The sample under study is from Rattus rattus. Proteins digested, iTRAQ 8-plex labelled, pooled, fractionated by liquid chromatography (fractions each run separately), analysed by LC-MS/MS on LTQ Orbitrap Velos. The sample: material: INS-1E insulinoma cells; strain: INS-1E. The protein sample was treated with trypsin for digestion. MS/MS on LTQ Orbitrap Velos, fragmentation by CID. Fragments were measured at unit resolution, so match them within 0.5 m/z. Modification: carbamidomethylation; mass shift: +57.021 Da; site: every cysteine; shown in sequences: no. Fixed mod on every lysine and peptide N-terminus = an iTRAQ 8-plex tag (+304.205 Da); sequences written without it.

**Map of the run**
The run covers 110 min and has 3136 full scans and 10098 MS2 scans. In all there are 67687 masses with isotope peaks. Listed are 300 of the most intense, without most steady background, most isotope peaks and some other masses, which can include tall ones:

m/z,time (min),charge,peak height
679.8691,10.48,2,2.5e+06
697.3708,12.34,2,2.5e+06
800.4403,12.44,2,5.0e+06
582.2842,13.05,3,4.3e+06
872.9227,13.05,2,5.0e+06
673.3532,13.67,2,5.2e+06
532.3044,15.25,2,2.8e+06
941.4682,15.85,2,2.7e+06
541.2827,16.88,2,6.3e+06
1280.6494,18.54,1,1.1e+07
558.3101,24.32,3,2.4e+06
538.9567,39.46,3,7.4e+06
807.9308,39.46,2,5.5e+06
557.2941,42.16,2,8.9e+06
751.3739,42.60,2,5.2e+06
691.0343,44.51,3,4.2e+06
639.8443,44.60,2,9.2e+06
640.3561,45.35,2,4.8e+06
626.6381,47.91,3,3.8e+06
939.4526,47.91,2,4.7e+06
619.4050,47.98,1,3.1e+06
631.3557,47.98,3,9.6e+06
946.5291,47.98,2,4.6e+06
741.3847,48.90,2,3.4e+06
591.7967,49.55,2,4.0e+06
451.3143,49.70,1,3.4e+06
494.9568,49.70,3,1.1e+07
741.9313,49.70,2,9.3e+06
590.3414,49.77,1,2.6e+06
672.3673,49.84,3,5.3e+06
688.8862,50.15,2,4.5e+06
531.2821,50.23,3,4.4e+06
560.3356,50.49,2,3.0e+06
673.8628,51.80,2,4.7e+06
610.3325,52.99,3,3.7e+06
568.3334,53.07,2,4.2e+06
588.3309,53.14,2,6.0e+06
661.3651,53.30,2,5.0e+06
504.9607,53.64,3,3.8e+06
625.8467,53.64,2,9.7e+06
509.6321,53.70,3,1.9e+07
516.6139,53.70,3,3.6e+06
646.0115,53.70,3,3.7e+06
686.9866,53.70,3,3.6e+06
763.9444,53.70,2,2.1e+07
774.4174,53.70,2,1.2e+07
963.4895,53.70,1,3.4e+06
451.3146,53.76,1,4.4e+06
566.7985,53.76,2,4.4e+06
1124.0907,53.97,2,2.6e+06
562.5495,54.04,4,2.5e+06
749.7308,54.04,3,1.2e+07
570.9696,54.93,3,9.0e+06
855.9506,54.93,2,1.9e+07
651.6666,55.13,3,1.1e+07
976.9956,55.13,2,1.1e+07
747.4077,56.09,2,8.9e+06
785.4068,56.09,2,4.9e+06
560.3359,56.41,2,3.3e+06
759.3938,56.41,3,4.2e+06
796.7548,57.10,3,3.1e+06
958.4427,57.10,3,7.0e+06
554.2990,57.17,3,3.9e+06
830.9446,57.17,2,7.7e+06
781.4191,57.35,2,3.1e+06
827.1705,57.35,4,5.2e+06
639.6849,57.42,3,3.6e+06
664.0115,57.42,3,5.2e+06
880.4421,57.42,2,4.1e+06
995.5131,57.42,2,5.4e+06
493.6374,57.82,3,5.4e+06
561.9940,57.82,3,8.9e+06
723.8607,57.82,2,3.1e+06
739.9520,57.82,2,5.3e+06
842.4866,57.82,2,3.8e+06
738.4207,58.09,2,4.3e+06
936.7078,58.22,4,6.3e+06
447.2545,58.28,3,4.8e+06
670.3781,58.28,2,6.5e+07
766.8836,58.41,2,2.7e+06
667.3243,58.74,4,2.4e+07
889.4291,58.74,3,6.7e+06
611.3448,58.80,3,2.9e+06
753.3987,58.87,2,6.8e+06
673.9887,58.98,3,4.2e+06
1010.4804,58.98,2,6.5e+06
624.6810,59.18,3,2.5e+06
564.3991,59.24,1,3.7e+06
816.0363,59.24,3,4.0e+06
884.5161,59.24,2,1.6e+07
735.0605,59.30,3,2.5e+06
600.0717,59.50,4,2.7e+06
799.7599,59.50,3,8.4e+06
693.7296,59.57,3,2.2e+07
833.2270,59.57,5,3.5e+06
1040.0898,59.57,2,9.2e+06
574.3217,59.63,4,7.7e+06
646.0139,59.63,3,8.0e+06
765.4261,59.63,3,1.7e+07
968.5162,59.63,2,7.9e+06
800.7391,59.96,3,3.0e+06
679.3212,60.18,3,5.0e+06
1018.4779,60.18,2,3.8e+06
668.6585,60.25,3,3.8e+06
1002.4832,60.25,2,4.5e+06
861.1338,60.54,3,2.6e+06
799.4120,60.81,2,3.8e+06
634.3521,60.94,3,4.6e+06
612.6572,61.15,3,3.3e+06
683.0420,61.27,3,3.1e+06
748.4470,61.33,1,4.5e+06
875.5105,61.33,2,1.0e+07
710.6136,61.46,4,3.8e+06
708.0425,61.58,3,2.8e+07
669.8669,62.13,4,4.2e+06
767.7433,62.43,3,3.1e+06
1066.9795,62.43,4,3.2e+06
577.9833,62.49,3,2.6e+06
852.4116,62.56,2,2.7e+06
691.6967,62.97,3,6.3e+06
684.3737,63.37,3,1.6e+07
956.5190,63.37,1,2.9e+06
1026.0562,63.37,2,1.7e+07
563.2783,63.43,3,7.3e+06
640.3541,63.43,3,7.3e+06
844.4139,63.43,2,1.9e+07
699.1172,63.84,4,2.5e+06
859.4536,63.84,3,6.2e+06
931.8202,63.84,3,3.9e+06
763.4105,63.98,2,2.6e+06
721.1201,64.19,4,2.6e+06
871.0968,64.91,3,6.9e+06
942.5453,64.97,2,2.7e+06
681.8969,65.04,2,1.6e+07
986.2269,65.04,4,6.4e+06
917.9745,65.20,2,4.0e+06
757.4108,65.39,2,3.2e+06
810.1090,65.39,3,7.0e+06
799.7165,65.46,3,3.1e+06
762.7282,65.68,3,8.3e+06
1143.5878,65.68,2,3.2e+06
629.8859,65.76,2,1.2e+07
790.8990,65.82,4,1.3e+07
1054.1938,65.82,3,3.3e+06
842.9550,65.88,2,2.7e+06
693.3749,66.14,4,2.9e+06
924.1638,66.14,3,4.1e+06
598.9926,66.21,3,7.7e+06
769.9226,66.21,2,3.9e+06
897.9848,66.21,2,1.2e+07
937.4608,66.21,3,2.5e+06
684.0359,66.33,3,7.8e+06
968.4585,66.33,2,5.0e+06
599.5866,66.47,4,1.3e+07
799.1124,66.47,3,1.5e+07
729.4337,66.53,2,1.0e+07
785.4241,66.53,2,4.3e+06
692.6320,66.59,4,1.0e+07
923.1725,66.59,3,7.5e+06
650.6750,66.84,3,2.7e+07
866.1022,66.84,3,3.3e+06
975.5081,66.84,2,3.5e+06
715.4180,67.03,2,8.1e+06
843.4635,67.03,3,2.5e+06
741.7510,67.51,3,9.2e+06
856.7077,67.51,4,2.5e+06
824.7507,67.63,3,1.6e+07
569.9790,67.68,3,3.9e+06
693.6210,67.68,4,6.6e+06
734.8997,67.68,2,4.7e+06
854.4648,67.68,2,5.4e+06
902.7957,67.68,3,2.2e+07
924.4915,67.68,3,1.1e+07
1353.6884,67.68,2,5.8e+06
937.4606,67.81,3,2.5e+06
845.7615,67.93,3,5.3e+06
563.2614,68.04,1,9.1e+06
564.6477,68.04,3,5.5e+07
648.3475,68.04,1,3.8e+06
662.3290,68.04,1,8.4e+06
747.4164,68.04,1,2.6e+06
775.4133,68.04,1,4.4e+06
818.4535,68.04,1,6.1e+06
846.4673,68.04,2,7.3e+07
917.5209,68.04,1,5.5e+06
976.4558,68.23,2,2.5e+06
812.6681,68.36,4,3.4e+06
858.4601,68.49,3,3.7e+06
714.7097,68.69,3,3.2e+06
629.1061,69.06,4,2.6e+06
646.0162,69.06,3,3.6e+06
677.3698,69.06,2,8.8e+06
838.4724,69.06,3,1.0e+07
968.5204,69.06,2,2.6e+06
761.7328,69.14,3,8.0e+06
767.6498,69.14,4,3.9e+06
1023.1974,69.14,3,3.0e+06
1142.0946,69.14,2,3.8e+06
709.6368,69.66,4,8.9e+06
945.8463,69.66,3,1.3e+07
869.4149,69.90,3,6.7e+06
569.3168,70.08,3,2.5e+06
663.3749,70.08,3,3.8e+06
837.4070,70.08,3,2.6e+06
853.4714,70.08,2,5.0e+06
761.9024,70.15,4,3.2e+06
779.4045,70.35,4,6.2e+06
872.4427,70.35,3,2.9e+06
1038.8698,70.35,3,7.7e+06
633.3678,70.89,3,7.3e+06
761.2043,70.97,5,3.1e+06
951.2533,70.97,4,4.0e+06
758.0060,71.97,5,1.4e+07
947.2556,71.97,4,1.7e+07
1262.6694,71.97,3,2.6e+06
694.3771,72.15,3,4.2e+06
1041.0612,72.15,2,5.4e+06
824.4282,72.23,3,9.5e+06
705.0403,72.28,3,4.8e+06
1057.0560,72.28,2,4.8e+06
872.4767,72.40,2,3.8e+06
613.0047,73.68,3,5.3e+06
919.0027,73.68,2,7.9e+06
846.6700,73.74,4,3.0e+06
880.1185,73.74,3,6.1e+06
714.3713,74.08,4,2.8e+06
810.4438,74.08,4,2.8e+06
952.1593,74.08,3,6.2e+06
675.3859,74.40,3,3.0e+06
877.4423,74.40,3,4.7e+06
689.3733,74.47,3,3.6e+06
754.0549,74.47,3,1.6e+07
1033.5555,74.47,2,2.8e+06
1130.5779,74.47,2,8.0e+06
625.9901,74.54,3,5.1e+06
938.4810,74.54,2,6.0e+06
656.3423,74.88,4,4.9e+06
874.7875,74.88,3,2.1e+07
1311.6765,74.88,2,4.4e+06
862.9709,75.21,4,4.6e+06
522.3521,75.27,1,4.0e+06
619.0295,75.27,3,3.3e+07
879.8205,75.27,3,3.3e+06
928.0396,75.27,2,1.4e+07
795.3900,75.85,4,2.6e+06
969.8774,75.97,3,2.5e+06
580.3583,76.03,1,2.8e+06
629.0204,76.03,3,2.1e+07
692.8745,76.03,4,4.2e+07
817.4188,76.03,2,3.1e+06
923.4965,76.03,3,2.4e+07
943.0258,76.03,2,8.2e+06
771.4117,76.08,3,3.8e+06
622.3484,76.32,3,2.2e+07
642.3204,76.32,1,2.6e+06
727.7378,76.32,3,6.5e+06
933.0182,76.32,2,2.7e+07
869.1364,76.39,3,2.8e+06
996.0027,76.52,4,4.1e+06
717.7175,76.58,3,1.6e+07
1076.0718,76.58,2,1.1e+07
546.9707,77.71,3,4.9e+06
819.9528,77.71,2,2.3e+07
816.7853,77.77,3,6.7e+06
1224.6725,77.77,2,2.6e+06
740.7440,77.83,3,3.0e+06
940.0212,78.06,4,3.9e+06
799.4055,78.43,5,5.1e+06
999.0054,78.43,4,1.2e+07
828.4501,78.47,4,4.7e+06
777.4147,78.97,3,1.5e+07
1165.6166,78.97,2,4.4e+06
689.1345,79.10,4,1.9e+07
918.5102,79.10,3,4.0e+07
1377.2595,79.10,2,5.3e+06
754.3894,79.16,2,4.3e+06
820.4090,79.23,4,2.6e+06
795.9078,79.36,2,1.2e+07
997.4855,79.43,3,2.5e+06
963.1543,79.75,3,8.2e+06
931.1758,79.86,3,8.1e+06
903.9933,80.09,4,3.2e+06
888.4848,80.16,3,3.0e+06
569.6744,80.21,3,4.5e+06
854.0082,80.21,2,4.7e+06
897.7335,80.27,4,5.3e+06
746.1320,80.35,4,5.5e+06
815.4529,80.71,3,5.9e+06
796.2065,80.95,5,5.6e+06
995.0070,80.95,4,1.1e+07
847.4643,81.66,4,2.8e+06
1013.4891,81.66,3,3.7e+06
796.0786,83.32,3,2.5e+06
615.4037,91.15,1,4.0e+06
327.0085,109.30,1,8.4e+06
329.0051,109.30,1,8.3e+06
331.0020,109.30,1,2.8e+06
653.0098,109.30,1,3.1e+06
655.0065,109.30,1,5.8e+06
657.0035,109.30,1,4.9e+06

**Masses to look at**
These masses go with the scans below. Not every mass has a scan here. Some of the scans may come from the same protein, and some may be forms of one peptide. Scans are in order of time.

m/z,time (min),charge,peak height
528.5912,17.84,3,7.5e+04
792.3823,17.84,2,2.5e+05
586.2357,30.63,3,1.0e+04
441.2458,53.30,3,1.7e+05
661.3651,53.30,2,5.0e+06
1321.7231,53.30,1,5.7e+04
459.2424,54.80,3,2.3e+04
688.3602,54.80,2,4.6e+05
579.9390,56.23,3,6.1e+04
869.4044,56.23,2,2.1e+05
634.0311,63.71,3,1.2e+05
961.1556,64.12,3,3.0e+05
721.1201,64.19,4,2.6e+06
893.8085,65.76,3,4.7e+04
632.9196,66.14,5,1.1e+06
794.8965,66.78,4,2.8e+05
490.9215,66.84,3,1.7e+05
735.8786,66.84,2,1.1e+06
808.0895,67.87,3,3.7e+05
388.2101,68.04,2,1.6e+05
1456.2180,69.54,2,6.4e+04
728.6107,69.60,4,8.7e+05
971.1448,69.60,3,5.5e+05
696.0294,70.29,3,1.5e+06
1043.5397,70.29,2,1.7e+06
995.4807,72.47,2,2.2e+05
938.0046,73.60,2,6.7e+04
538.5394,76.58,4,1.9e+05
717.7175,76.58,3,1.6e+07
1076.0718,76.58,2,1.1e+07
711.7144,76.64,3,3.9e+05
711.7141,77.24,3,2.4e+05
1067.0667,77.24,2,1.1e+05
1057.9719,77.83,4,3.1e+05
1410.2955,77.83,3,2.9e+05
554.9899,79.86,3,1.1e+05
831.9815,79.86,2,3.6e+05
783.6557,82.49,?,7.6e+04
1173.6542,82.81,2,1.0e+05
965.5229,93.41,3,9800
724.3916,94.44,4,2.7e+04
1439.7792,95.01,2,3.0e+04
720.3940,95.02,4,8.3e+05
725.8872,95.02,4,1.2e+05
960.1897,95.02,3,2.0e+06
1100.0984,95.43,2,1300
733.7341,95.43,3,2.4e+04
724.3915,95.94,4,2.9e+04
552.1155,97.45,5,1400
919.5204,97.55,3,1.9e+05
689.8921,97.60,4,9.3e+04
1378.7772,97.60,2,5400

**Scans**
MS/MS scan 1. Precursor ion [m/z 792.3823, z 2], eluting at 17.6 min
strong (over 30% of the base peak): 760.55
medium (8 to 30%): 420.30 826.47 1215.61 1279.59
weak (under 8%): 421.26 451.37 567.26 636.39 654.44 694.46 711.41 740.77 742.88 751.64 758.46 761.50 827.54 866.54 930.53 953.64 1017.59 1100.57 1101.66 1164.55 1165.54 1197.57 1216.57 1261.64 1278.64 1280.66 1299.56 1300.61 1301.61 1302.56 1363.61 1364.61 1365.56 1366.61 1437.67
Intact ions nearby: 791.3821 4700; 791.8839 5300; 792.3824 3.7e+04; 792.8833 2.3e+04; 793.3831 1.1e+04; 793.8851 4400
Likeliest peptide: DFSGDM(ox)CK (prob. 0.99)
Fragment ions:
420.30 → b1
826.47 → b5
1164.55 → y7
758.46 → y3
827.54 → b5 13C
567.26 → b2
1165.54 → y7 13C
1017.59 → y6
451.37 → y1
654.44 → b3
930.53 → y5
711.41 → b4
636.39 → b3-H2O
421.26 → b1 13C

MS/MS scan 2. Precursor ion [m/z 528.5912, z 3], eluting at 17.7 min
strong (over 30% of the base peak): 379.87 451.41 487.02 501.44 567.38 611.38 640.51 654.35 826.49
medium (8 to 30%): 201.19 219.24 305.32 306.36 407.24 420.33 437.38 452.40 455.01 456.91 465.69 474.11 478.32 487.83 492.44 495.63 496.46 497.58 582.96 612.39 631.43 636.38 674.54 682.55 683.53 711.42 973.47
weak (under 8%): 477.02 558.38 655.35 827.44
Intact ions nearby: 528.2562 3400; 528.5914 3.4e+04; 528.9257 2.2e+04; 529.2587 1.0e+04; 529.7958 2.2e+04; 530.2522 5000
Same neutral mass as scan 1, in a different charge state and at about the same time. The peaks in common include that scan's b1, b3, b4, b5 and y1.
Likeliest peptide: DFSGDM(ox)CK (prob. 0.99)
Fragment ions:
451.41 → y1
611.38 → y2
487.02 → b6++
567.38 → b2 or b7++
379.87 → y3++
654.35 → b3
826.49 → b5
420.33 → b1
478.32 → b6-H2O++
465.69 → y5++
306.36 → y2++
711.42 → b4
612.39 → y2 13C
437.38 → y4++
582.96 → y7++
452.40 → y1 13C
973.47 → b6
636.38 → b3-H2O
456.91 → y5-H2O++
827.44 → b5 13C
655.35 → b3 13C
558.38 → b7-H2O++

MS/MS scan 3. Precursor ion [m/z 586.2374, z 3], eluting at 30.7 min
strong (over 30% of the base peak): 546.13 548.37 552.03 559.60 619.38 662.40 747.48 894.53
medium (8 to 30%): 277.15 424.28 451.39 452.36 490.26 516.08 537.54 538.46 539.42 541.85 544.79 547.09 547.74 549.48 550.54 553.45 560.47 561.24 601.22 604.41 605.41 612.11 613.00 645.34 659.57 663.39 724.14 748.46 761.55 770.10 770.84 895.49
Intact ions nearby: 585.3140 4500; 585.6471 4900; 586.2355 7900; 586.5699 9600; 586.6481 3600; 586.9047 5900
Likeliest peptide: no confident match

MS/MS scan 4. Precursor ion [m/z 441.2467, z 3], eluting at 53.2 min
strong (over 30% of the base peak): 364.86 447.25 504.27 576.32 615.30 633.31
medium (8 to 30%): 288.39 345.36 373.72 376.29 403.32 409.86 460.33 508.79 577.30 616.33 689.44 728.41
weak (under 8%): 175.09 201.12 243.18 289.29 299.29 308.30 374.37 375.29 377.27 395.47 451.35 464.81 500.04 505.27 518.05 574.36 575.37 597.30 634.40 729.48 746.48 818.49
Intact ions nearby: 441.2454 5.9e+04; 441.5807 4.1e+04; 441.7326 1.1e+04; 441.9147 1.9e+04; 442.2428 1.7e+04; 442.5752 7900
Likeliest peptide: AAELETDIR (prob. 0.99)
Fragment ions:
576.32 → b3
504.27 → y4
633.31 → y5
364.86 → y6-H2O++
447.25 → b2
376.29 → b1
288.39 → y2
409.86 → b5++
345.36 → b4++
728.41 → y6-H2O
508.79 → b7-H2O++
689.44 → b4
577.30 → b3 13C
403.32 → y3
373.72 → y6++
460.33 → b6++
505.27 → y4 13C
634.40 → y5 13C
451.35 → b6-H2O++
746.48 → y6
729.48 → y6-H2O 13C
175.09 → y1
464.81 → y8-H2O++
818.49 → b5
574.36 → b8++
377.27 → b1 13C
308.30 → y5-H2O++

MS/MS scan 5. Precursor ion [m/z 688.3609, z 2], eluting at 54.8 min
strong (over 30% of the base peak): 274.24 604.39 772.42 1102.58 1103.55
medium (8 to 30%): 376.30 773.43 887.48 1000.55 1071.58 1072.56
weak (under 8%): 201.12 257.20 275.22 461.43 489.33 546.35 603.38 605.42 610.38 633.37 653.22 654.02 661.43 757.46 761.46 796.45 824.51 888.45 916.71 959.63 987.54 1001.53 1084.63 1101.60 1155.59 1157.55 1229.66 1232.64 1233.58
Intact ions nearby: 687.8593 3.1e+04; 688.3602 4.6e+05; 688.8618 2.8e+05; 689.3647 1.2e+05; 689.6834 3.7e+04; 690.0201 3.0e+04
Likeliest peptide: ALDGYYDVR (prob. 0.99)
Fragment ions:
1102.58 → b7
274.24 → y2
604.39 → b3
1103.55 → b7 13C
772.42 → y6
773.43 → y6 13C
376.30 → b1
1000.55 → y8
887.48 → y7
605.42 → b3 13C
824.51 → b5
489.33 → b2
1001.53 → y8 13C
257.20 → y2-NH3
633.37 → a4
987.54 → b6
888.45 → y7 13C
796.45 → a5
661.43 → b4
1084.63 → b7-H2O
461.43 → a2
959.63 → a6

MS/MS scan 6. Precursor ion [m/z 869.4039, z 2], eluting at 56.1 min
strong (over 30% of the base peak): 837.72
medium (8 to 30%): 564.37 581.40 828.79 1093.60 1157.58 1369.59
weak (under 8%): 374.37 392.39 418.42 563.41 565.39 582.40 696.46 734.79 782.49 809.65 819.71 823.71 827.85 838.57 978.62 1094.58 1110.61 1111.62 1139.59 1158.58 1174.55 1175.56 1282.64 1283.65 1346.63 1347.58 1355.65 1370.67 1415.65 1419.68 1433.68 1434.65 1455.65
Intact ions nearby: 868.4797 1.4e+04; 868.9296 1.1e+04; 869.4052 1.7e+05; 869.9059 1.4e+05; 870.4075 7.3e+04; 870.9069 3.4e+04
Likeliest peptide: SGDW(diox)M(ox)IDYVSGR (prob. 0.90)
Fragment ions:
581.40 → y5
1157.58 → b7
564.37 → b3
582.40 → y5 13C
1158.58 → b7 13C
1174.55 → y9
696.46 → y6
1175.56 → y9 13C
565.39 → b3 13C
1139.59 → b7-H2O
1419.68 → b9

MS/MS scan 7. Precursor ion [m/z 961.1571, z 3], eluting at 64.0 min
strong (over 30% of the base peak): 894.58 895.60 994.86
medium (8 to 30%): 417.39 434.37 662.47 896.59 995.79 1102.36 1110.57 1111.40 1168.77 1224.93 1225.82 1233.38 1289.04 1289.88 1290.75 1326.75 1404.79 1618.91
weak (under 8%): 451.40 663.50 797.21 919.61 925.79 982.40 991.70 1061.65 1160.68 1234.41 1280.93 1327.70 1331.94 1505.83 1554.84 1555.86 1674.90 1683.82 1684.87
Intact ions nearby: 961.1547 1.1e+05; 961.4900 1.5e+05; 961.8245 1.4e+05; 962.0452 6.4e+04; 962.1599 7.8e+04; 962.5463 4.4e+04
Likeliest peptide: EIDQEAAVEVSQLRDPQHDLER (prob. 0.90)
Fragment ions:
894.58 → y7
994.86 → b15++
895.60 → y7 13C
1289.88 → b20++ or b9
662.47 → b3
1224.93 → y21++
434.37 → b1
417.39 → y3
1233.38 → b19++
1110.57 → y19++
1280.93 → b20-H2O++
797.21 → y13++
1061.65 → b7
982.40 → y17++
919.61 → b5
991.70 → y8-H2O
1160.68 → b8
663.50 → b3 13C

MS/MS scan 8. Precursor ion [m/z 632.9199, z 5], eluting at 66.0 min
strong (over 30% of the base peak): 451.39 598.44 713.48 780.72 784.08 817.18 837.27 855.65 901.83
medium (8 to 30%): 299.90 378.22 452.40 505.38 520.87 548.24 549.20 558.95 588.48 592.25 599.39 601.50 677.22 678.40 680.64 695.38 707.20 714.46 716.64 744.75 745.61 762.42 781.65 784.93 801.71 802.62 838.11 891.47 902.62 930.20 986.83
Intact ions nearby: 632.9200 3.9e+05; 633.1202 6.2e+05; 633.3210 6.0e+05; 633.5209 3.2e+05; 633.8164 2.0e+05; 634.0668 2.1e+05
Likeliest peptide: TVLSANADHM(ox)AQIEGLM(ox)DDVDFK (prob. 0.99)
Fragment ions:
451.39 → y1
780.72 → b12++
713.48 → y3
901.83 → b14++
837.27 → b13++
598.44 → y2
986.83 → b16++
714.46 → y3 13C
299.90 → y2++
695.38 → y3-H2O
452.40 → y1 13C
930.20 → b15++
716.64 → b11++
599.39 → y2 13C
505.38 → b2
801.71 → y11++
378.22 → a1

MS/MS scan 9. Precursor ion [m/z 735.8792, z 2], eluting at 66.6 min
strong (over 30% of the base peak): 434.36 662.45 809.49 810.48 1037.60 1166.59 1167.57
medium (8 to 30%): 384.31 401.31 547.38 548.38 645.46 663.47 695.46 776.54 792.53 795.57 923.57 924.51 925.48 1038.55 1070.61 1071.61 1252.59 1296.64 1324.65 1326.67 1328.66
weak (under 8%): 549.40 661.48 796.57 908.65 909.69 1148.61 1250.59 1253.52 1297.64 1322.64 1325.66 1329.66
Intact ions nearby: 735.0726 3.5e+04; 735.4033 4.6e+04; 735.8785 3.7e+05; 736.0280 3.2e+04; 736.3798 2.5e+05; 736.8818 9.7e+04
Likeliest peptide: EIDNFFPER (prob. 0.99)
Fragment ions:
809.49 → y6
662.45 → b3
434.36 → b1
1037.60 → y8
810.48 → y6 13C
924.51 → y7
1070.61 → b6
1038.55 → y8 13C
548.38 → y4
923.57 → b5
663.47 → b3 13C
401.31 → y3
547.38 → b2
925.48 → y7 13C
776.54 → b4
384.31 → y3-NH3
1071.61 → b6 13C
1296.64 → b8
645.46 → b3-NH3
695.46 → y5
792.53 → y6-NH3
1297.64 → b8 13C
549.40 → y4 13C

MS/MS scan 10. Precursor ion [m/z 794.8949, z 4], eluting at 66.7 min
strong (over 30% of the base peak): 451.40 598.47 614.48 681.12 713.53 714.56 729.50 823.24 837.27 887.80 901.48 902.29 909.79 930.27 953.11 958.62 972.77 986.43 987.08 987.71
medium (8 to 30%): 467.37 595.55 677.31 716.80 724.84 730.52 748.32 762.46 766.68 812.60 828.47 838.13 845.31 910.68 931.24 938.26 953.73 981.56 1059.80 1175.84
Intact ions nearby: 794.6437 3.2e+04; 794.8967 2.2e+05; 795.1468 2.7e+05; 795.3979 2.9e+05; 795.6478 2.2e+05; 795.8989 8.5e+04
Likeliest peptide: TVLSANADHM(ox)AQIEGLM(diox)DDVDFK (prob. 0.30) or TVLSANADH(ox)MAQIEGLM(diox)DDVDFK (prob. 0.05) or anything else (prob. 0.65)
Fragment ions under the best match:
713.53 → y3
837.27 → b13++
901.48 → b14++
930.27 → b15++
598.47 → y2
986.43 → b16++
714.56 → y3 13C
451.40 → y1
681.12 → b10++
716.80 → b11++
812.60 → y4

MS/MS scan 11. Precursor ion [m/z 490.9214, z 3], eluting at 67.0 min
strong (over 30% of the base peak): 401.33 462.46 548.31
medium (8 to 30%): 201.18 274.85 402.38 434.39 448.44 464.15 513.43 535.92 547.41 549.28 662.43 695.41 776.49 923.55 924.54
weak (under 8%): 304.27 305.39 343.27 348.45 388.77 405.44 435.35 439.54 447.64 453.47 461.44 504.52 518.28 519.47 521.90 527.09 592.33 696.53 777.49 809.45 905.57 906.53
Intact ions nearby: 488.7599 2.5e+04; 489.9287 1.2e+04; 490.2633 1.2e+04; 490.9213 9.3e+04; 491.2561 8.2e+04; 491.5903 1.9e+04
Same neutral mass as scan 9, in a different charge state and at about the same time. Shared peaks include that scan's b2, b3, b4, b5, y3, y4, y5 and y6.
Likeliest peptide: EIDNFFPER (prob. 0.99)
Fragment ions:
401.33 → y3
548.31 → y4
462.46 → b5++
434.39 → b1
776.49 → b4
923.55 → b5
549.28 → y4 13C
535.92 → b6++
402.38 → y3 13C
547.41 → b2
274.85 → y4++
662.43 → b3
695.41 → y5
201.18 → y3++
453.47 → b5-H2O++
405.44 → y6++
777.49 → b4 13C
388.77 → b4++
348.45 → y5++
435.35 → b1 13C
905.57 → b5-H2O
696.53 → y5 13C
304.27 → y2
809.45 → y6

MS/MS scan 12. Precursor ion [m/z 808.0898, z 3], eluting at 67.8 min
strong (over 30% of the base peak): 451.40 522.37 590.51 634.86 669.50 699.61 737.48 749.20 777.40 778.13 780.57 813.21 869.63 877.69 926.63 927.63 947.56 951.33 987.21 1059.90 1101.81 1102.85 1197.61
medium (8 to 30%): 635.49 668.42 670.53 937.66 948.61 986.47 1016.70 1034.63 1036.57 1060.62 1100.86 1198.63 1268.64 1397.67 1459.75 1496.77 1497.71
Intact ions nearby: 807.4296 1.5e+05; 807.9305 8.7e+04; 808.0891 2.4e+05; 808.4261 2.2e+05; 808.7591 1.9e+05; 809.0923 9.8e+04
Likeliest peptide: SHPELRPFPCTQCGK (prob. 0.70) or anything else (prob. 0.30)
Fragment ions:
451.40 → y1
699.61 → y9++
947.56 → y13++
737.48 → b4-H2O
634.86 → b8++
778.13 → y10++
986.47 → b14++
668.42 → y3
1268.64 → b8

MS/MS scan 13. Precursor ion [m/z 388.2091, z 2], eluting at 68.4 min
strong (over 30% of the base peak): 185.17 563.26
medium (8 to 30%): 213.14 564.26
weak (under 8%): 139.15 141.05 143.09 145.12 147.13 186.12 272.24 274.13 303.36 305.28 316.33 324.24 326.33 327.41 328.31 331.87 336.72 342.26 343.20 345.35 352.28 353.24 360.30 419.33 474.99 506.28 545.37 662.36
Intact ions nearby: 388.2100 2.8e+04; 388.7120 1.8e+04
Likeliest peptide: none found

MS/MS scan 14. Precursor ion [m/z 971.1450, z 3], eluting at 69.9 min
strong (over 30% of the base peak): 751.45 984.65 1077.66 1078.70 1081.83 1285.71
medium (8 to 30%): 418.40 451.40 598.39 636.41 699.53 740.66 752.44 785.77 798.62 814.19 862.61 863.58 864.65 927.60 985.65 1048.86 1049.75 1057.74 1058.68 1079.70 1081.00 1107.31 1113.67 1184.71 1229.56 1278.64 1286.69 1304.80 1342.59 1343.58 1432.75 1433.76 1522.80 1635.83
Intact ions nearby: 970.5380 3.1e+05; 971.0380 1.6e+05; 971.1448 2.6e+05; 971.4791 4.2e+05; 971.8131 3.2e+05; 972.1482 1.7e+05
Likeliest peptide: ESDDPM(ox)AYIHFTAEGEVTFK (prob. 0.99)
Fragment ions:
751.45 → b4
1285.71 → y9
984.65 → y6
1342.59 → b9
699.53 → y3
1107.31 → b17++
752.44 → b4 13C
1081.00 → y16++
1113.67 → y7
1432.75 → y10
740.66 → b10++
636.41 → b3
1057.74 → b16++
1184.71 → y8
798.62 → y4
451.40 → y1
1286.69 → y9 13C
814.19 → b11++
785.77 → y11++
1229.56 → b8
985.65 → y6 13C
1343.58 → b9 13C
598.39 → y2
927.60 → y5
1433.76 → y10 13C

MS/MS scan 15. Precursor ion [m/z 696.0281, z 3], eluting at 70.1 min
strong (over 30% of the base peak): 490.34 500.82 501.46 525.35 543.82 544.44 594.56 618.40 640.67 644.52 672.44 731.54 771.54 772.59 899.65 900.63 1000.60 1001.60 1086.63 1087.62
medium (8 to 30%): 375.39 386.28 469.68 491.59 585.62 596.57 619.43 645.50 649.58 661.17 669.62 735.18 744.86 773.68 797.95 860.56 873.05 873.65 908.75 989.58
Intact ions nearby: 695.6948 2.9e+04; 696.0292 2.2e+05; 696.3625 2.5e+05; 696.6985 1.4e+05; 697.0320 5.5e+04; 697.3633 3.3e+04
Likeliest peptide: GYFVQTPEELQDSLR (prob. 0.99)
Fragment ions:
1086.63 → y9
771.54 → b4
543.82 → y9++
899.65 → b5
1000.60 → b6
594.56 → y10++
618.40 → y5
1087.62 → y9 13C
525.35 → b2
672.44 → b3
900.63 → b5 13C
490.34 → y4
1001.60 → b6 13C
772.59 → b4 13C
644.52 → a3
731.54 → y6
669.62 → b9-H2O++
860.56 → y7
735.18 → b10++
649.58 → y11-H2O++
375.39 → y3
585.62 → y10-H2O++
386.28 → b4++
989.58 → y8
619.43 → y5 13C

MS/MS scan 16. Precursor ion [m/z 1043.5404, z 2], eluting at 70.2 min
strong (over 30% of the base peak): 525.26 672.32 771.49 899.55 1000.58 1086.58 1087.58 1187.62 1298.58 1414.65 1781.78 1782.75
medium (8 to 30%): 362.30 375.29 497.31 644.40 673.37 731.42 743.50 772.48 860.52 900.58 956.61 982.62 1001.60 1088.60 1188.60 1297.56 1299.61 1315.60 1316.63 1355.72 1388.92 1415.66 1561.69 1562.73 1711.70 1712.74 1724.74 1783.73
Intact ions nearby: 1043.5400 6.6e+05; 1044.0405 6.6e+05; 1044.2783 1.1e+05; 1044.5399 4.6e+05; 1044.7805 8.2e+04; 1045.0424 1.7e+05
Same neutral mass as scan 15, at another charge and at about the same time. The peaks in common include scan 15's b3, b4, b5, b6, y3, y6, y7 and y9.
Likeliest peptide: GYFVQTPEELQDSLR (prob. 0.99)
Fragment ions:
1086.58 → y9
899.55 → b5
672.32 → b3
1087.58 → y9 13C
1187.62 → y10
525.26 → b2
771.49 → b4
1414.65 → y12
1000.58 → b6
1188.60 → y10 13C
1561.69 → y13
644.40 → a3
497.31 → a2
1315.60 → y11
375.29 → y3
1562.73 → y13 13C
900.58 → b5 13C
1415.66 → y12 13C
362.30 → b1
982.62 → b6-H2O
860.52 → y7
731.42 → y6
1316.63 → y11 13C
673.37 → b3 13C
772.48 → b4 13C
1724.74 → y14
1001.60 → b6 13C
743.50 → a4
1355.72 → b9

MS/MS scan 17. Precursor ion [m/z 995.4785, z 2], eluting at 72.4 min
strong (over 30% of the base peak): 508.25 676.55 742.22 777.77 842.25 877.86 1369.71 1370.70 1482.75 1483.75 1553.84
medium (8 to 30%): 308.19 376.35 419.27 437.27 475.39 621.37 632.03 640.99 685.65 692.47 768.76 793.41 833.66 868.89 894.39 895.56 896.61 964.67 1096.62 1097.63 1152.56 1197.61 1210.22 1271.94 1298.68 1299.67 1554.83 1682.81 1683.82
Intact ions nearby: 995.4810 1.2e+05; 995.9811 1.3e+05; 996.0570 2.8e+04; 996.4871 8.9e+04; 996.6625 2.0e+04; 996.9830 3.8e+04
Likeliest peptide: unidentified

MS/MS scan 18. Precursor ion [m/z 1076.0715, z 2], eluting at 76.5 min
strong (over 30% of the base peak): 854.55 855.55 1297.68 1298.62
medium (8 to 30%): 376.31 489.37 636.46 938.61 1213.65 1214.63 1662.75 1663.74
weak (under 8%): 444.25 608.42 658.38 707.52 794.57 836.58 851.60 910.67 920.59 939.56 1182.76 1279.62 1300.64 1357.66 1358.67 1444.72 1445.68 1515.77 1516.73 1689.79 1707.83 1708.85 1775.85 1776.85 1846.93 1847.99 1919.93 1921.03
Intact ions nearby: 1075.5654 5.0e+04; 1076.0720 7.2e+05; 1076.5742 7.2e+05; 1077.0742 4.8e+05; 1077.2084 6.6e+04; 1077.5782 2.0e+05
Likeliest peptide: AIFASGSPFDPVTLPDGR (prob. 0.99)
Fragment ions:
854.55 → y8
1297.68 → b10
855.55 → y8 13C
1298.62 → b10 13C
1213.65 → y11
938.61 → b7
376.31 → b1
1663.74 → y16 13C
1662.75 → y16
636.46 → b3
489.37 → b2
1214.63 → y11 13C
707.52 → b4
1444.72 → y14
1707.83 → b14
1775.85 → y17
1515.77 → y15
920.59 → b7-H2O
1357.66 → y13
1708.85 → b14 13C
1921.03 → b16 13C
794.57 → b5
1516.73 → y15 13C
1919.93 → b16
444.25 → y4
939.56 → b7 13C
1358.67 → y13 13C
1445.68 → y14 13C
1300.64 → y12
1279.62 → b10-H2O
836.58 → y8-H2O
910.67 → a7
851.60 → b6
658.38 → y6
608.42 → a3
1182.76 → b9

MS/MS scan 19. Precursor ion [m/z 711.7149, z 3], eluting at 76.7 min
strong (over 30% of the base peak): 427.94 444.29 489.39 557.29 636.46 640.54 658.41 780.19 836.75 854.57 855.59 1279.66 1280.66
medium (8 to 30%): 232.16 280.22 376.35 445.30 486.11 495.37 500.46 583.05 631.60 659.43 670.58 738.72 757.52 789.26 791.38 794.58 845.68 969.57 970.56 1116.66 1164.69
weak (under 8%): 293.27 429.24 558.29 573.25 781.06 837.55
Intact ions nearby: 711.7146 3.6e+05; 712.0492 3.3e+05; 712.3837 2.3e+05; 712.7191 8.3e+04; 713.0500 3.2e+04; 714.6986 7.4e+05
Relative to scan 18, this peptide measures about 18.01 Da lighter. Recurring here: scan 18's b1, b2, b3, b5, y4, y6 and y8. Shifted by that mass: that scan's b9 to 1164.69, b10 to 1279.66.
Likeliest peptide: AIFASGS(-h2o)PFDPVTLPDGR (prob. 0.75) or AIFAS(-h2o)GSPFDPVTLPDGR (prob. 0.10) or anything else (prob. 0.15)
Fragment ions under the best match:
640.54 → b10++
854.57 → y8
658.41 → y6
444.29 → y4
780.19 → b13-H2O++
1279.66 → b10
836.75 → b14-H2O++
636.46 → b3
557.29 → y5
1280.66 → b10 13C
489.39 → b2
855.59 → y8 13C
427.94 → y8++
794.58 → b5
631.60 → b10-H2O++
969.57 → y9
738.72 → b12++
232.16 → y2
376.35 → b1
659.43 → y6 13C
757.52 → y7
1164.69 → b9
789.26 → b13++
445.30 → y4 13C
1116.66 → y10
970.56 → y9 13C
670.58 → y13++
583.05 → b9++
845.68 → b14++
558.29 → y5 13C

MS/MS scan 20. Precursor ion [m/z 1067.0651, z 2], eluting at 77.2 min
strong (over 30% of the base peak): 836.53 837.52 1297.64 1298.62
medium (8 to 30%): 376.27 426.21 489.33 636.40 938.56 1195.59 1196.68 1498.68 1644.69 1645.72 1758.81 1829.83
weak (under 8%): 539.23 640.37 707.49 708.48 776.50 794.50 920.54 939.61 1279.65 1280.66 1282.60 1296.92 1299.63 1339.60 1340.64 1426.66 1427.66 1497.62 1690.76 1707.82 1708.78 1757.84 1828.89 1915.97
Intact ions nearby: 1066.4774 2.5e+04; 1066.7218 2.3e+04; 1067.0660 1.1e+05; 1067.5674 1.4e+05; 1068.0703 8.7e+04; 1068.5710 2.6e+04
Relative to scan 18, this peptide measures about 18.01 Da lighter. Shared peaks include that scan's b1, b2, b3, b4, b5, b7, b10 and b14. Moved by the same mass: scan 18's y4 to 426.21, y6 to 640.37, y8 to 836.53, y11 to 1195.59, y12 to 1282.60.
Likeliest peptide: AIFASGSPFDPVTLPD(-h2o)GR (prob. 0.85) or anything else (prob. 0.15)
Fragment ions:
836.53 → y8
1297.64 → b10
837.52 → y8 13C
1298.62 → b10 13C
376.27 → b1
938.56 → b7
1195.59 → y11
1196.68 → y11 13C
489.33 → b2
636.40 → b3
426.21 → y4
1644.69 → y16
1426.66 → y14
1427.66 → y14 13C
707.49 → b4
1757.84 → y17
920.54 → b7-H2O
1339.60 → y13
1497.62 → y15
1708.78 → b14 13C
939.61 → b7 13C
794.50 → b5
1279.65 → b10-H2O
1707.82 → b14
640.37 → y6
539.23 → y5
708.48 → b4 13C
1282.60 → y12
776.50 → b5-H2O

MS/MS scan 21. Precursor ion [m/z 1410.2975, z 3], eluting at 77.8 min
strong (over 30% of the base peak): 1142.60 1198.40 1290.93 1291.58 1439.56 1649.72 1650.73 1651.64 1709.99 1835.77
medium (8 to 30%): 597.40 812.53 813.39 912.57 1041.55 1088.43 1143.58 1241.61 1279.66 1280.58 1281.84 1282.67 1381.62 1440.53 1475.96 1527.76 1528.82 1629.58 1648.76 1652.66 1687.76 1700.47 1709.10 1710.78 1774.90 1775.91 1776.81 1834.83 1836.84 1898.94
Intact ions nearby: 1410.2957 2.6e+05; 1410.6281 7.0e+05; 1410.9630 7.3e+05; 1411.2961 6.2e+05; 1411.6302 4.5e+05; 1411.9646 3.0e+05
Likeliest peptide: FM(ox)NVCFCCPIGQGYGLTESCGAGTVTEVTDYTTGR (prob. 0.90)
Fragment ions:
1650.73 → b10 13C
1649.72 → b10
1290.93 → y25++
1142.60 → y10
1198.40 → y23++
1439.56 → b8
1835.77 → b12 13C
1775.91 → y17 13C
1774.90 → y17
597.40 → y5
1834.83 → b12
813.39 → y7
1709.10 → b28++ or y31++
1527.76 → y15
812.53 → b4
1143.58 → y10 13C
1241.61 → y11
1088.43 → y21++
1279.66 → b7
1475.96 → y28++
1041.55 → y9
1281.84 → y25-H2O++
912.57 → y8
1440.53 → b8 13C
1280.58 → b7 13C
1381.62 → y13-H2O
1528.82 → y15 13C
1629.58 → y30++
1687.76 → y16

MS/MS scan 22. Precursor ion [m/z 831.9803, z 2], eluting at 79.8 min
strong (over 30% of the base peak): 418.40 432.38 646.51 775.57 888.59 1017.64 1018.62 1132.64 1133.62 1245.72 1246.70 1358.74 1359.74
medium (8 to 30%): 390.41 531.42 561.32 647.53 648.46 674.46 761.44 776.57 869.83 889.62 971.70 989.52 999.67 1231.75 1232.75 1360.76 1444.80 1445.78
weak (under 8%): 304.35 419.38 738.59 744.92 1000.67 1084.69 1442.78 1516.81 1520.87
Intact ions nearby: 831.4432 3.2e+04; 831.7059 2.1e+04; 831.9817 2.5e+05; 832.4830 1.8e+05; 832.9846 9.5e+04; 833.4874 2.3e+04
Likeliest peptide: LLDELTLEGVTR (prob. 0.99)
Fragment ions:
1245.72 → y11
1017.64 → y9
646.51 → b3
418.40 → b1
1246.70 → y11 13C
1132.64 → y10
888.59 → y8 or b5
775.57 → b4 or y7
1018.62 → y9 13C
432.38 → y4
1133.62 → y10 13C
531.42 → b2
1231.75 → b8
971.70 → b6-H2O
647.53 → b3 13C
674.46 → y6
1232.75 → b8 13C
999.67 → y9-H2O
390.41 → a1
989.52 → b6
561.32 → y5
419.38 → b1 13C
1084.69 → b7-H2O

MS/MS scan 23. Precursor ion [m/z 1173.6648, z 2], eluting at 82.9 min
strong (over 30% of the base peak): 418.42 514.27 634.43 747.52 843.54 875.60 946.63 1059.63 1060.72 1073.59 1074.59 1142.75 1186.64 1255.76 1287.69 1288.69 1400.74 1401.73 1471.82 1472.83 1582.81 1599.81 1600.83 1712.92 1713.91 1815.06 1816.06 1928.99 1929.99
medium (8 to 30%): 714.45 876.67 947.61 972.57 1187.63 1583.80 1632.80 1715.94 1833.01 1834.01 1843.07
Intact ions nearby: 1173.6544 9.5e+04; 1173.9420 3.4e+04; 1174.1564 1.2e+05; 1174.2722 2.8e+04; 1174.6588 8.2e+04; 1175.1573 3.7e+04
Likeliest peptide: LSEIQALTLTEETVPLER (prob. 0.90)
Fragment ions:
1287.69 → y11
1073.59 → y9
514.27 → y4
946.63 → b6
875.60 → b5
1288.69 → y11 13C
634.43 → b3
1059.63 → b7
1471.82 → y13
1928.99 → y17
1815.06 → b14-H2O
1400.74 → y12
1599.81 → y14
1472.83 → y13 13C
1600.83 → y14 13C
1142.75 → b8-H2O
1713.91 → y15 13C
747.52 → b4
418.42 → b1
1401.73 → y12 13C
1186.64 → y10
1816.06 → b14-H2O 13C
1712.92 → y15
843.54 → y7
1060.72 → b7 13C
1255.76 → b9-H2O
1074.59 → y9 13C
972.57 → y8
714.45 → y6
1833.01 → b14
947.61 → b6 13C
876.67 → b5 13C
1632.80 → b12
1834.01 → b14 13C
1715.94 → b13-H2O
1187.63 → y10 13C

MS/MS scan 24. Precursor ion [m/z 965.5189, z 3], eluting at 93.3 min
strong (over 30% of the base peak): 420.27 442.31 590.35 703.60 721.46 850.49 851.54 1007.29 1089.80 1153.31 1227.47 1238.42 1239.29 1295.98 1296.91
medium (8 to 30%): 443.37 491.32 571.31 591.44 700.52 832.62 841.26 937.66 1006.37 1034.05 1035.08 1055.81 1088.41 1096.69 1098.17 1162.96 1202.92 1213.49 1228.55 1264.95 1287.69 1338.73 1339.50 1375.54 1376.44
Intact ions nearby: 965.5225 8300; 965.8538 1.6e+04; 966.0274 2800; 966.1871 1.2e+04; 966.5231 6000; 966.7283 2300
Likeliest peptide: DAVIYP(ox)ILVEFTREVEEEPGLR (prob. 0.25) or anything else (prob. 0.75)
Fragment ions:
1238.42 → y21++
442.31 → y4
590.35 → b3
420.27 → b1
1227.47 → b18++
703.60 → b4
1153.31 → y19++
1162.96 → b17++
571.31 → y5
1034.05 → b15++
832.62 → b12-H2O++
491.32 → b2
1202.92 → y20++
591.44 → b3 13C
443.37 → y4 13C
700.52 → y6
1098.17 → b16++
1096.69 → y18++

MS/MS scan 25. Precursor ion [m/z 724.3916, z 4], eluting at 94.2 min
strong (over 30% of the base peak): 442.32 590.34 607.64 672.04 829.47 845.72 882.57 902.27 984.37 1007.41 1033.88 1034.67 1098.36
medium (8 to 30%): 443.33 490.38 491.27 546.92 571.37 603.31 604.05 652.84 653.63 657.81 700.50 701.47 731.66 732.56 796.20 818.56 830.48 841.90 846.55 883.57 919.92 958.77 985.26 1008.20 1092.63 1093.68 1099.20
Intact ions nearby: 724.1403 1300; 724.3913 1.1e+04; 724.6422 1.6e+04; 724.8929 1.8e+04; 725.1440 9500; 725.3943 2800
Likeliest peptide: none found

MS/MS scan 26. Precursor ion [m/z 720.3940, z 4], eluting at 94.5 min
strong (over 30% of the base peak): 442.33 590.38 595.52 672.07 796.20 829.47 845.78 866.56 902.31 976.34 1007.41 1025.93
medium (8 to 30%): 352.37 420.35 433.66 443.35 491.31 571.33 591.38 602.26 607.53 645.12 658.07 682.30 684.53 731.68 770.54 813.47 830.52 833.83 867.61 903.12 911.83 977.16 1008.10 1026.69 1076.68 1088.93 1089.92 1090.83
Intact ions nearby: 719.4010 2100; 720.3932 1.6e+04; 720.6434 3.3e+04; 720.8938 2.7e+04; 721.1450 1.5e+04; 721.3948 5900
Likeliest peptide: DAVIYPILVEFTREVEEEPGLR (prob. 0.99)
Fragment ions:
1007.41 → y17++
590.38 → b3
442.33 → y4
976.34 → b14++
1025.93 → b15++
845.78 → y14++
829.47 → y7
672.07 → y17+++
866.56 → b5
595.52 → b8++
902.31 → y15++
796.20 → y13++
731.68 → y12++
911.83 → b13++
571.33 → y5
443.35 → y4 13C
830.52 → y7 13C
1088.93 → y18++
645.12 → b9++
607.53 → y10++
591.38 → b3 13C
1076.68 → b7
867.61 → b5 13C
833.83 → b12++
658.07 → y11++
491.31 → b2
420.35 → b1
682.30 → y6-H2O
352.37 → b4++

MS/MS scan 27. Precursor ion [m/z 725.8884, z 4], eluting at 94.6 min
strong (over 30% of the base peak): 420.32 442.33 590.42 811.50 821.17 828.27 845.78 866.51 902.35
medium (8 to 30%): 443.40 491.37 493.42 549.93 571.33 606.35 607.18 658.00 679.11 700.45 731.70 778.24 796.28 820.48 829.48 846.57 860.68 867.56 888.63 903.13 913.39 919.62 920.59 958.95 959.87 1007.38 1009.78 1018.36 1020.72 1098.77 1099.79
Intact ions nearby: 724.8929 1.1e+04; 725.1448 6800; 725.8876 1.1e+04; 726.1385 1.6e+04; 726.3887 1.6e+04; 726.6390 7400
Likeliest peptide: not identified

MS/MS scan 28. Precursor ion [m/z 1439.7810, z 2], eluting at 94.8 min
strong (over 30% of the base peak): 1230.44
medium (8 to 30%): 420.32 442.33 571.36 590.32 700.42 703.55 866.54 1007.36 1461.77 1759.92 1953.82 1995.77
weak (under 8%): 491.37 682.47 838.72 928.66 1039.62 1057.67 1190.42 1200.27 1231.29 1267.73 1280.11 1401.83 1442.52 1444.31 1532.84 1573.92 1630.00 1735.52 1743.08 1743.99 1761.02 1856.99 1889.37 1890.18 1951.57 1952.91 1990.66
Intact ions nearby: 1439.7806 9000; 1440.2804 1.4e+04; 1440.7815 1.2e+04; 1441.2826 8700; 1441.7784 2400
Same neutral mass as scan 26, in a different charge state and at about the same time. Shared peaks include that scan's b1, b2, b3, b5, y4, y5 and y17++.
Likeliest peptide: DAVIYPILVEFTREVEEEPGLR (prob. 0.99)
Fragment ions:
1230.44 → y21++
442.33 → y4
590.32 → b3
866.54 → b5
703.55 → b4
571.36 → y5
700.42 → y6
420.32 → b1
1461.77 → y12
1007.36 → y17++
1573.92 → y13-NH3
928.66 → y8
491.37 → b2
1057.67 → y9
1039.62 → y9-H2O
682.47 → y6-H2O
1267.73 → b19++

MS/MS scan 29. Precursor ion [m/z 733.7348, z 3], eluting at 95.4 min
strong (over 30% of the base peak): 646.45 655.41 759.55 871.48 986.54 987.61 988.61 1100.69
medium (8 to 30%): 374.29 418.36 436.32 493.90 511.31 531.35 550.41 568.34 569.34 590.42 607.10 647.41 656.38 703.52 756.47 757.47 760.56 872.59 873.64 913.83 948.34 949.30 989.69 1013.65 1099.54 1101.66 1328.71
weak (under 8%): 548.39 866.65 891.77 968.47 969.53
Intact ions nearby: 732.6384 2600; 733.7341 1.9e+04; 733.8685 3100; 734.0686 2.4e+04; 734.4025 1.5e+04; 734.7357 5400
Likeliest peptide: LLDLLDLLDDTSGHAQR (prob. 0.99)
Fragment ions:
987.61 → b6
986.54 → y9
988.61 → b6 13C
1100.69 → b7
646.45 → b3
655.41 → y6
759.55 → b4
871.48 → y8
1099.54 → y10
756.47 → y7
568.34 → y5
1101.66 → b7 13C
418.36 → b1
531.35 → b2
1328.71 → b9
374.29 → y3
493.90 → y9++
569.34 → y5 13C
436.32 → y8++
656.38 → y6 13C
511.31 → y4
607.10 → y11++
647.41 → b3 13C
760.56 → b4 13C
757.47 → y7 13C
913.83 → b14++
550.41 → y10++
968.47 → y9-H2O
891.77 → y16++

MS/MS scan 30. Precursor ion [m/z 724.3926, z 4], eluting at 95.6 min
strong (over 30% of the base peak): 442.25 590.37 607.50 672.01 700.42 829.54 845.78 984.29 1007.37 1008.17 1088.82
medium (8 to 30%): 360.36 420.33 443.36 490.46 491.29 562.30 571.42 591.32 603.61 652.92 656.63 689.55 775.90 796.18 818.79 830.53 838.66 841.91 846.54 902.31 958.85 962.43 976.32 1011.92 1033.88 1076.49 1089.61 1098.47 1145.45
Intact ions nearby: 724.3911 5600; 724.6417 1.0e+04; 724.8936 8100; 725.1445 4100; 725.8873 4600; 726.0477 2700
Likeliest peptide: no confident match

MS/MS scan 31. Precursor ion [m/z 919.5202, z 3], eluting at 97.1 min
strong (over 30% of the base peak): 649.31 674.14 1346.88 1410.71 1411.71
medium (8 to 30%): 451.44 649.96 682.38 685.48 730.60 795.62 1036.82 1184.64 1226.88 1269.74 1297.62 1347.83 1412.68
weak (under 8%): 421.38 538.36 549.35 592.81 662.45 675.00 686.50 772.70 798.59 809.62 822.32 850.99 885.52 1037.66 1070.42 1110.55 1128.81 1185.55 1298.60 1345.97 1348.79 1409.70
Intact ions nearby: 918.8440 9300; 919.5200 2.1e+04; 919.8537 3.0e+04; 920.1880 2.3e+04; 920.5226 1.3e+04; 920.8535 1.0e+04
Likeliest peptide: DYVLDCNILPPLLQLFSK (prob. 0.99)
Fragment ions:
674.14 → y9++
1410.71 → b9
1346.88 → y9
1411.71 → b9 13C
649.31 → b8++
1347.83 → y9 13C
1036.82 → b15++
685.48 → y3
1297.62 → b8
682.38 → b3
795.62 → b4
730.60 → y10++
451.44 → y1
1184.64 → b7
1269.74 → a8
538.36 → y2
798.59 → y4
1298.60 → b8 13C
686.50 → y3 13C
1185.55 → b7 13C
592.81 → b7++
1070.42 → b6

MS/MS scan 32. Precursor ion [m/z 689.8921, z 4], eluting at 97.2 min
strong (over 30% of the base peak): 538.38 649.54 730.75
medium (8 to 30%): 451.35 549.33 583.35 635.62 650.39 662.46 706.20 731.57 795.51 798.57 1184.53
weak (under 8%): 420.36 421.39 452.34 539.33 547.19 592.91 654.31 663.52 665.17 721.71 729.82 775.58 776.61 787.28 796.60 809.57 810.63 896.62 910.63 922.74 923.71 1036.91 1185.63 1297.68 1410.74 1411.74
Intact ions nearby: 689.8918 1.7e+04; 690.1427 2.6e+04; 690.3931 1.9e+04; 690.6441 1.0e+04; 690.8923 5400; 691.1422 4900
The same neutral mass as scan 31, in a different charge state and at about the same time. The peaks in common include that scan's b7, b8, b8++, b9, y1, y2, y4 and y10++.
Likeliest peptide: DYVLDCNILPPLLQLFSK (prob. 0.99)
Fragment ions:
649.54 → b8++
730.75 → y10++
538.38 → y2
451.35 → y1
706.20 → b9++
583.35 → b2
795.51 → b4
1184.53 → b7
798.57 → y4
910.63 → b5
787.28 → y11++
1410.74 → b9
539.33 → y2 13C
1185.63 → b7 13C
796.60 → b4 13C
1297.68 → b8
420.36 → b1
1411.74 → b9 13C
452.34 → y1 13C

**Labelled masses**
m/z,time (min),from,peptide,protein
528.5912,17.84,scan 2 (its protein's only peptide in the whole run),DFSGDM(ox)CK,Ubtf (rests on one peptide)
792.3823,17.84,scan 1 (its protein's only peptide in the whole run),DFSGDM(ox)CK,Ubtf (rests on one peptide)
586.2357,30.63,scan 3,unassigned,-
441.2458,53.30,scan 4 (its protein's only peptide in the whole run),AAELETDIR,Prpf6 (rests on one peptide)
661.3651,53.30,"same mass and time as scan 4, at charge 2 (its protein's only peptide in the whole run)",AAELETDIR,Prpf6 (rests on one peptide)
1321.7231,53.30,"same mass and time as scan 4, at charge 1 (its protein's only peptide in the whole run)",AAELETDIR,Prpf6 (rests on one peptide)
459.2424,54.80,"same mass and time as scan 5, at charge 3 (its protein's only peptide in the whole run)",ALDGYYDVR,Serhl2 (rests on one peptide)
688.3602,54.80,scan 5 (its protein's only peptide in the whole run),ALDGYYDVR,Serhl2 (rests on one peptide)
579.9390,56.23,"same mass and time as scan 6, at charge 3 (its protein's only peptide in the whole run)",SGDW(diox)M(ox)IDYVSGR,Agl (rests on one peptide)
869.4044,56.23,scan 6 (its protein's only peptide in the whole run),SGDW(diox)M(ox)IDYVSGR,Agl (rests on one peptide)
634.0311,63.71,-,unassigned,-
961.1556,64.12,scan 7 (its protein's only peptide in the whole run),EIDQEAAVEVSQLRDPQHDLER,Uqcrfs1 (rests on one peptide)
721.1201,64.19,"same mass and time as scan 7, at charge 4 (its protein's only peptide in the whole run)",EIDQEAAVEVSQLRDPQHDLER,Uqcrfs1 (rests on one peptide)
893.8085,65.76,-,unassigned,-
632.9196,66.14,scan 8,TVLSANADHM(ox)AQIEGLM(ox)DDVDFK,Hyou1
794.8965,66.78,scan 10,TVLSANADHM(ox)AQIEGLM(diox)DDVDFK (only a guess),"Hyou1, if the peptide is right"
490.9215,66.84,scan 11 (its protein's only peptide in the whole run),EIDNFFPER,Ssh3 (rests on one peptide)
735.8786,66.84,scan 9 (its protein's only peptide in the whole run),EIDNFFPER,Ssh3 (rests on one peptide)
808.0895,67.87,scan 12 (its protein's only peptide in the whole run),SHPELRPFPCTQCGK (uncertain),"Zfp668, if the peptide is right (rests on one peptide)"
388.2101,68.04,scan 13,unassigned,-
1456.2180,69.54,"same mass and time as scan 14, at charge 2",ESDDPM(ox)AYIHFTAEGEVTFK,Hsp90b1
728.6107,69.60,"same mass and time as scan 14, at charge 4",ESDDPM(ox)AYIHFTAEGEVTFK,Hsp90b1
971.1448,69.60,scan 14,ESDDPM(ox)AYIHFTAEGEVTFK,Hsp90b1
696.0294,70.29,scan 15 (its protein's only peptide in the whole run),GYFVQTPEELQDSLR,Hacl1 (rests on one peptide)
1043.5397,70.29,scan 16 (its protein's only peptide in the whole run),GYFVQTPEELQDSLR,Hacl1 (rests on one peptide)
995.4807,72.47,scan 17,unassigned,-
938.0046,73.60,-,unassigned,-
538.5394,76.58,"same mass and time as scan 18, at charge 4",AIFASGSPFDPVTLPDGR,Me1
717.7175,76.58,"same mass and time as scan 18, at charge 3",AIFASGSPFDPVTLPDGR,Me1
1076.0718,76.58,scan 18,AIFASGSPFDPVTLPDGR,Me1
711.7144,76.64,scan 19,AIFASGS(-h2o)PFDPVTLPDGR (site uncertain),Me1
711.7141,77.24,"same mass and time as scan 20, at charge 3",AIFASGSPFDPVTLPD(-h2o)GR,Me1
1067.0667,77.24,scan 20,AIFASGSPFDPVTLPD(-h2o)GR,Me1
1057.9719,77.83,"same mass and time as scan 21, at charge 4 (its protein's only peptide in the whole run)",FM(ox)NVCFCCPIGQGYGLTESCGAGTVTEVTDYTTGR,Acsl4 (rests on one peptide)
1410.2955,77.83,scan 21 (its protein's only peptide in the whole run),FM(ox)NVCFCCPIGQGYGLTESCGAGTVTEVTDYTTGR,Acsl4 (rests on one peptide)
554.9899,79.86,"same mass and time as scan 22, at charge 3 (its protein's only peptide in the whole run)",LLDELTLEGVTR,Sirt2 (rests on one peptide)
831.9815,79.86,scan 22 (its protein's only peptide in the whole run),LLDELTLEGVTR,Sirt2 (rests on one peptide)
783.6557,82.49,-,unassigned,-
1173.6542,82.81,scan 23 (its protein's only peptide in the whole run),LSEIQALTLTEETVPLER,Ndufaf7 (rests on one peptide)
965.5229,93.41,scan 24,DAVIYP(ox)ILVEFTREVEEEPGLR (only a guess),"Hyou1, if the peptide is right"
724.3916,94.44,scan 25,unassigned,-
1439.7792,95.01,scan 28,DAVIYPILVEFTREVEEEPGLR,Hyou1
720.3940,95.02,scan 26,DAVIYPILVEFTREVEEEPGLR,Hyou1
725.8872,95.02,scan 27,unassigned,-
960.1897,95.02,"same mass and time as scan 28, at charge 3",DAVIYPILVEFTREVEEEPGLR,Hyou1
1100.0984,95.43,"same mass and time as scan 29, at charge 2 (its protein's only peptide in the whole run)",LLDLLDLLDDTSGHAQR,Ap1g2 (rests on one peptide)
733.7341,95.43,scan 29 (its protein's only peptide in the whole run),LLDLLDLLDDTSGHAQR,Ap1g2 (rests on one peptide)
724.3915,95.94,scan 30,unassigned,-
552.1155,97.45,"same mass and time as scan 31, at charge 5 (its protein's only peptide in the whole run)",DYVLDCNILPPLLQLFSK,Kpna1 (rests on one peptide)
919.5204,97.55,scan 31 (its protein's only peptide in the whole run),DYVLDCNILPPLLQLFSK,Kpna1 (rests on one peptide)
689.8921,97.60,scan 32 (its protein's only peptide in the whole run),DYVLDCNILPPLLQLFSK,Kpna1 (rests on one peptide)
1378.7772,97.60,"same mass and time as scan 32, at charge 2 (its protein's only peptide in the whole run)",DYVLDCNILPPLLQLFSK,Kpna1 (rests on one peptide)

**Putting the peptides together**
- Scans 8, 26 and 28: 2 peptides of Hypoxia up-regulated protein 1 (Hyou1, Q63617, Rattus norvegicus). These scans cover residues 318-340 and 439-460 of its 999 residues. Scans 10 and 24 may belong here too.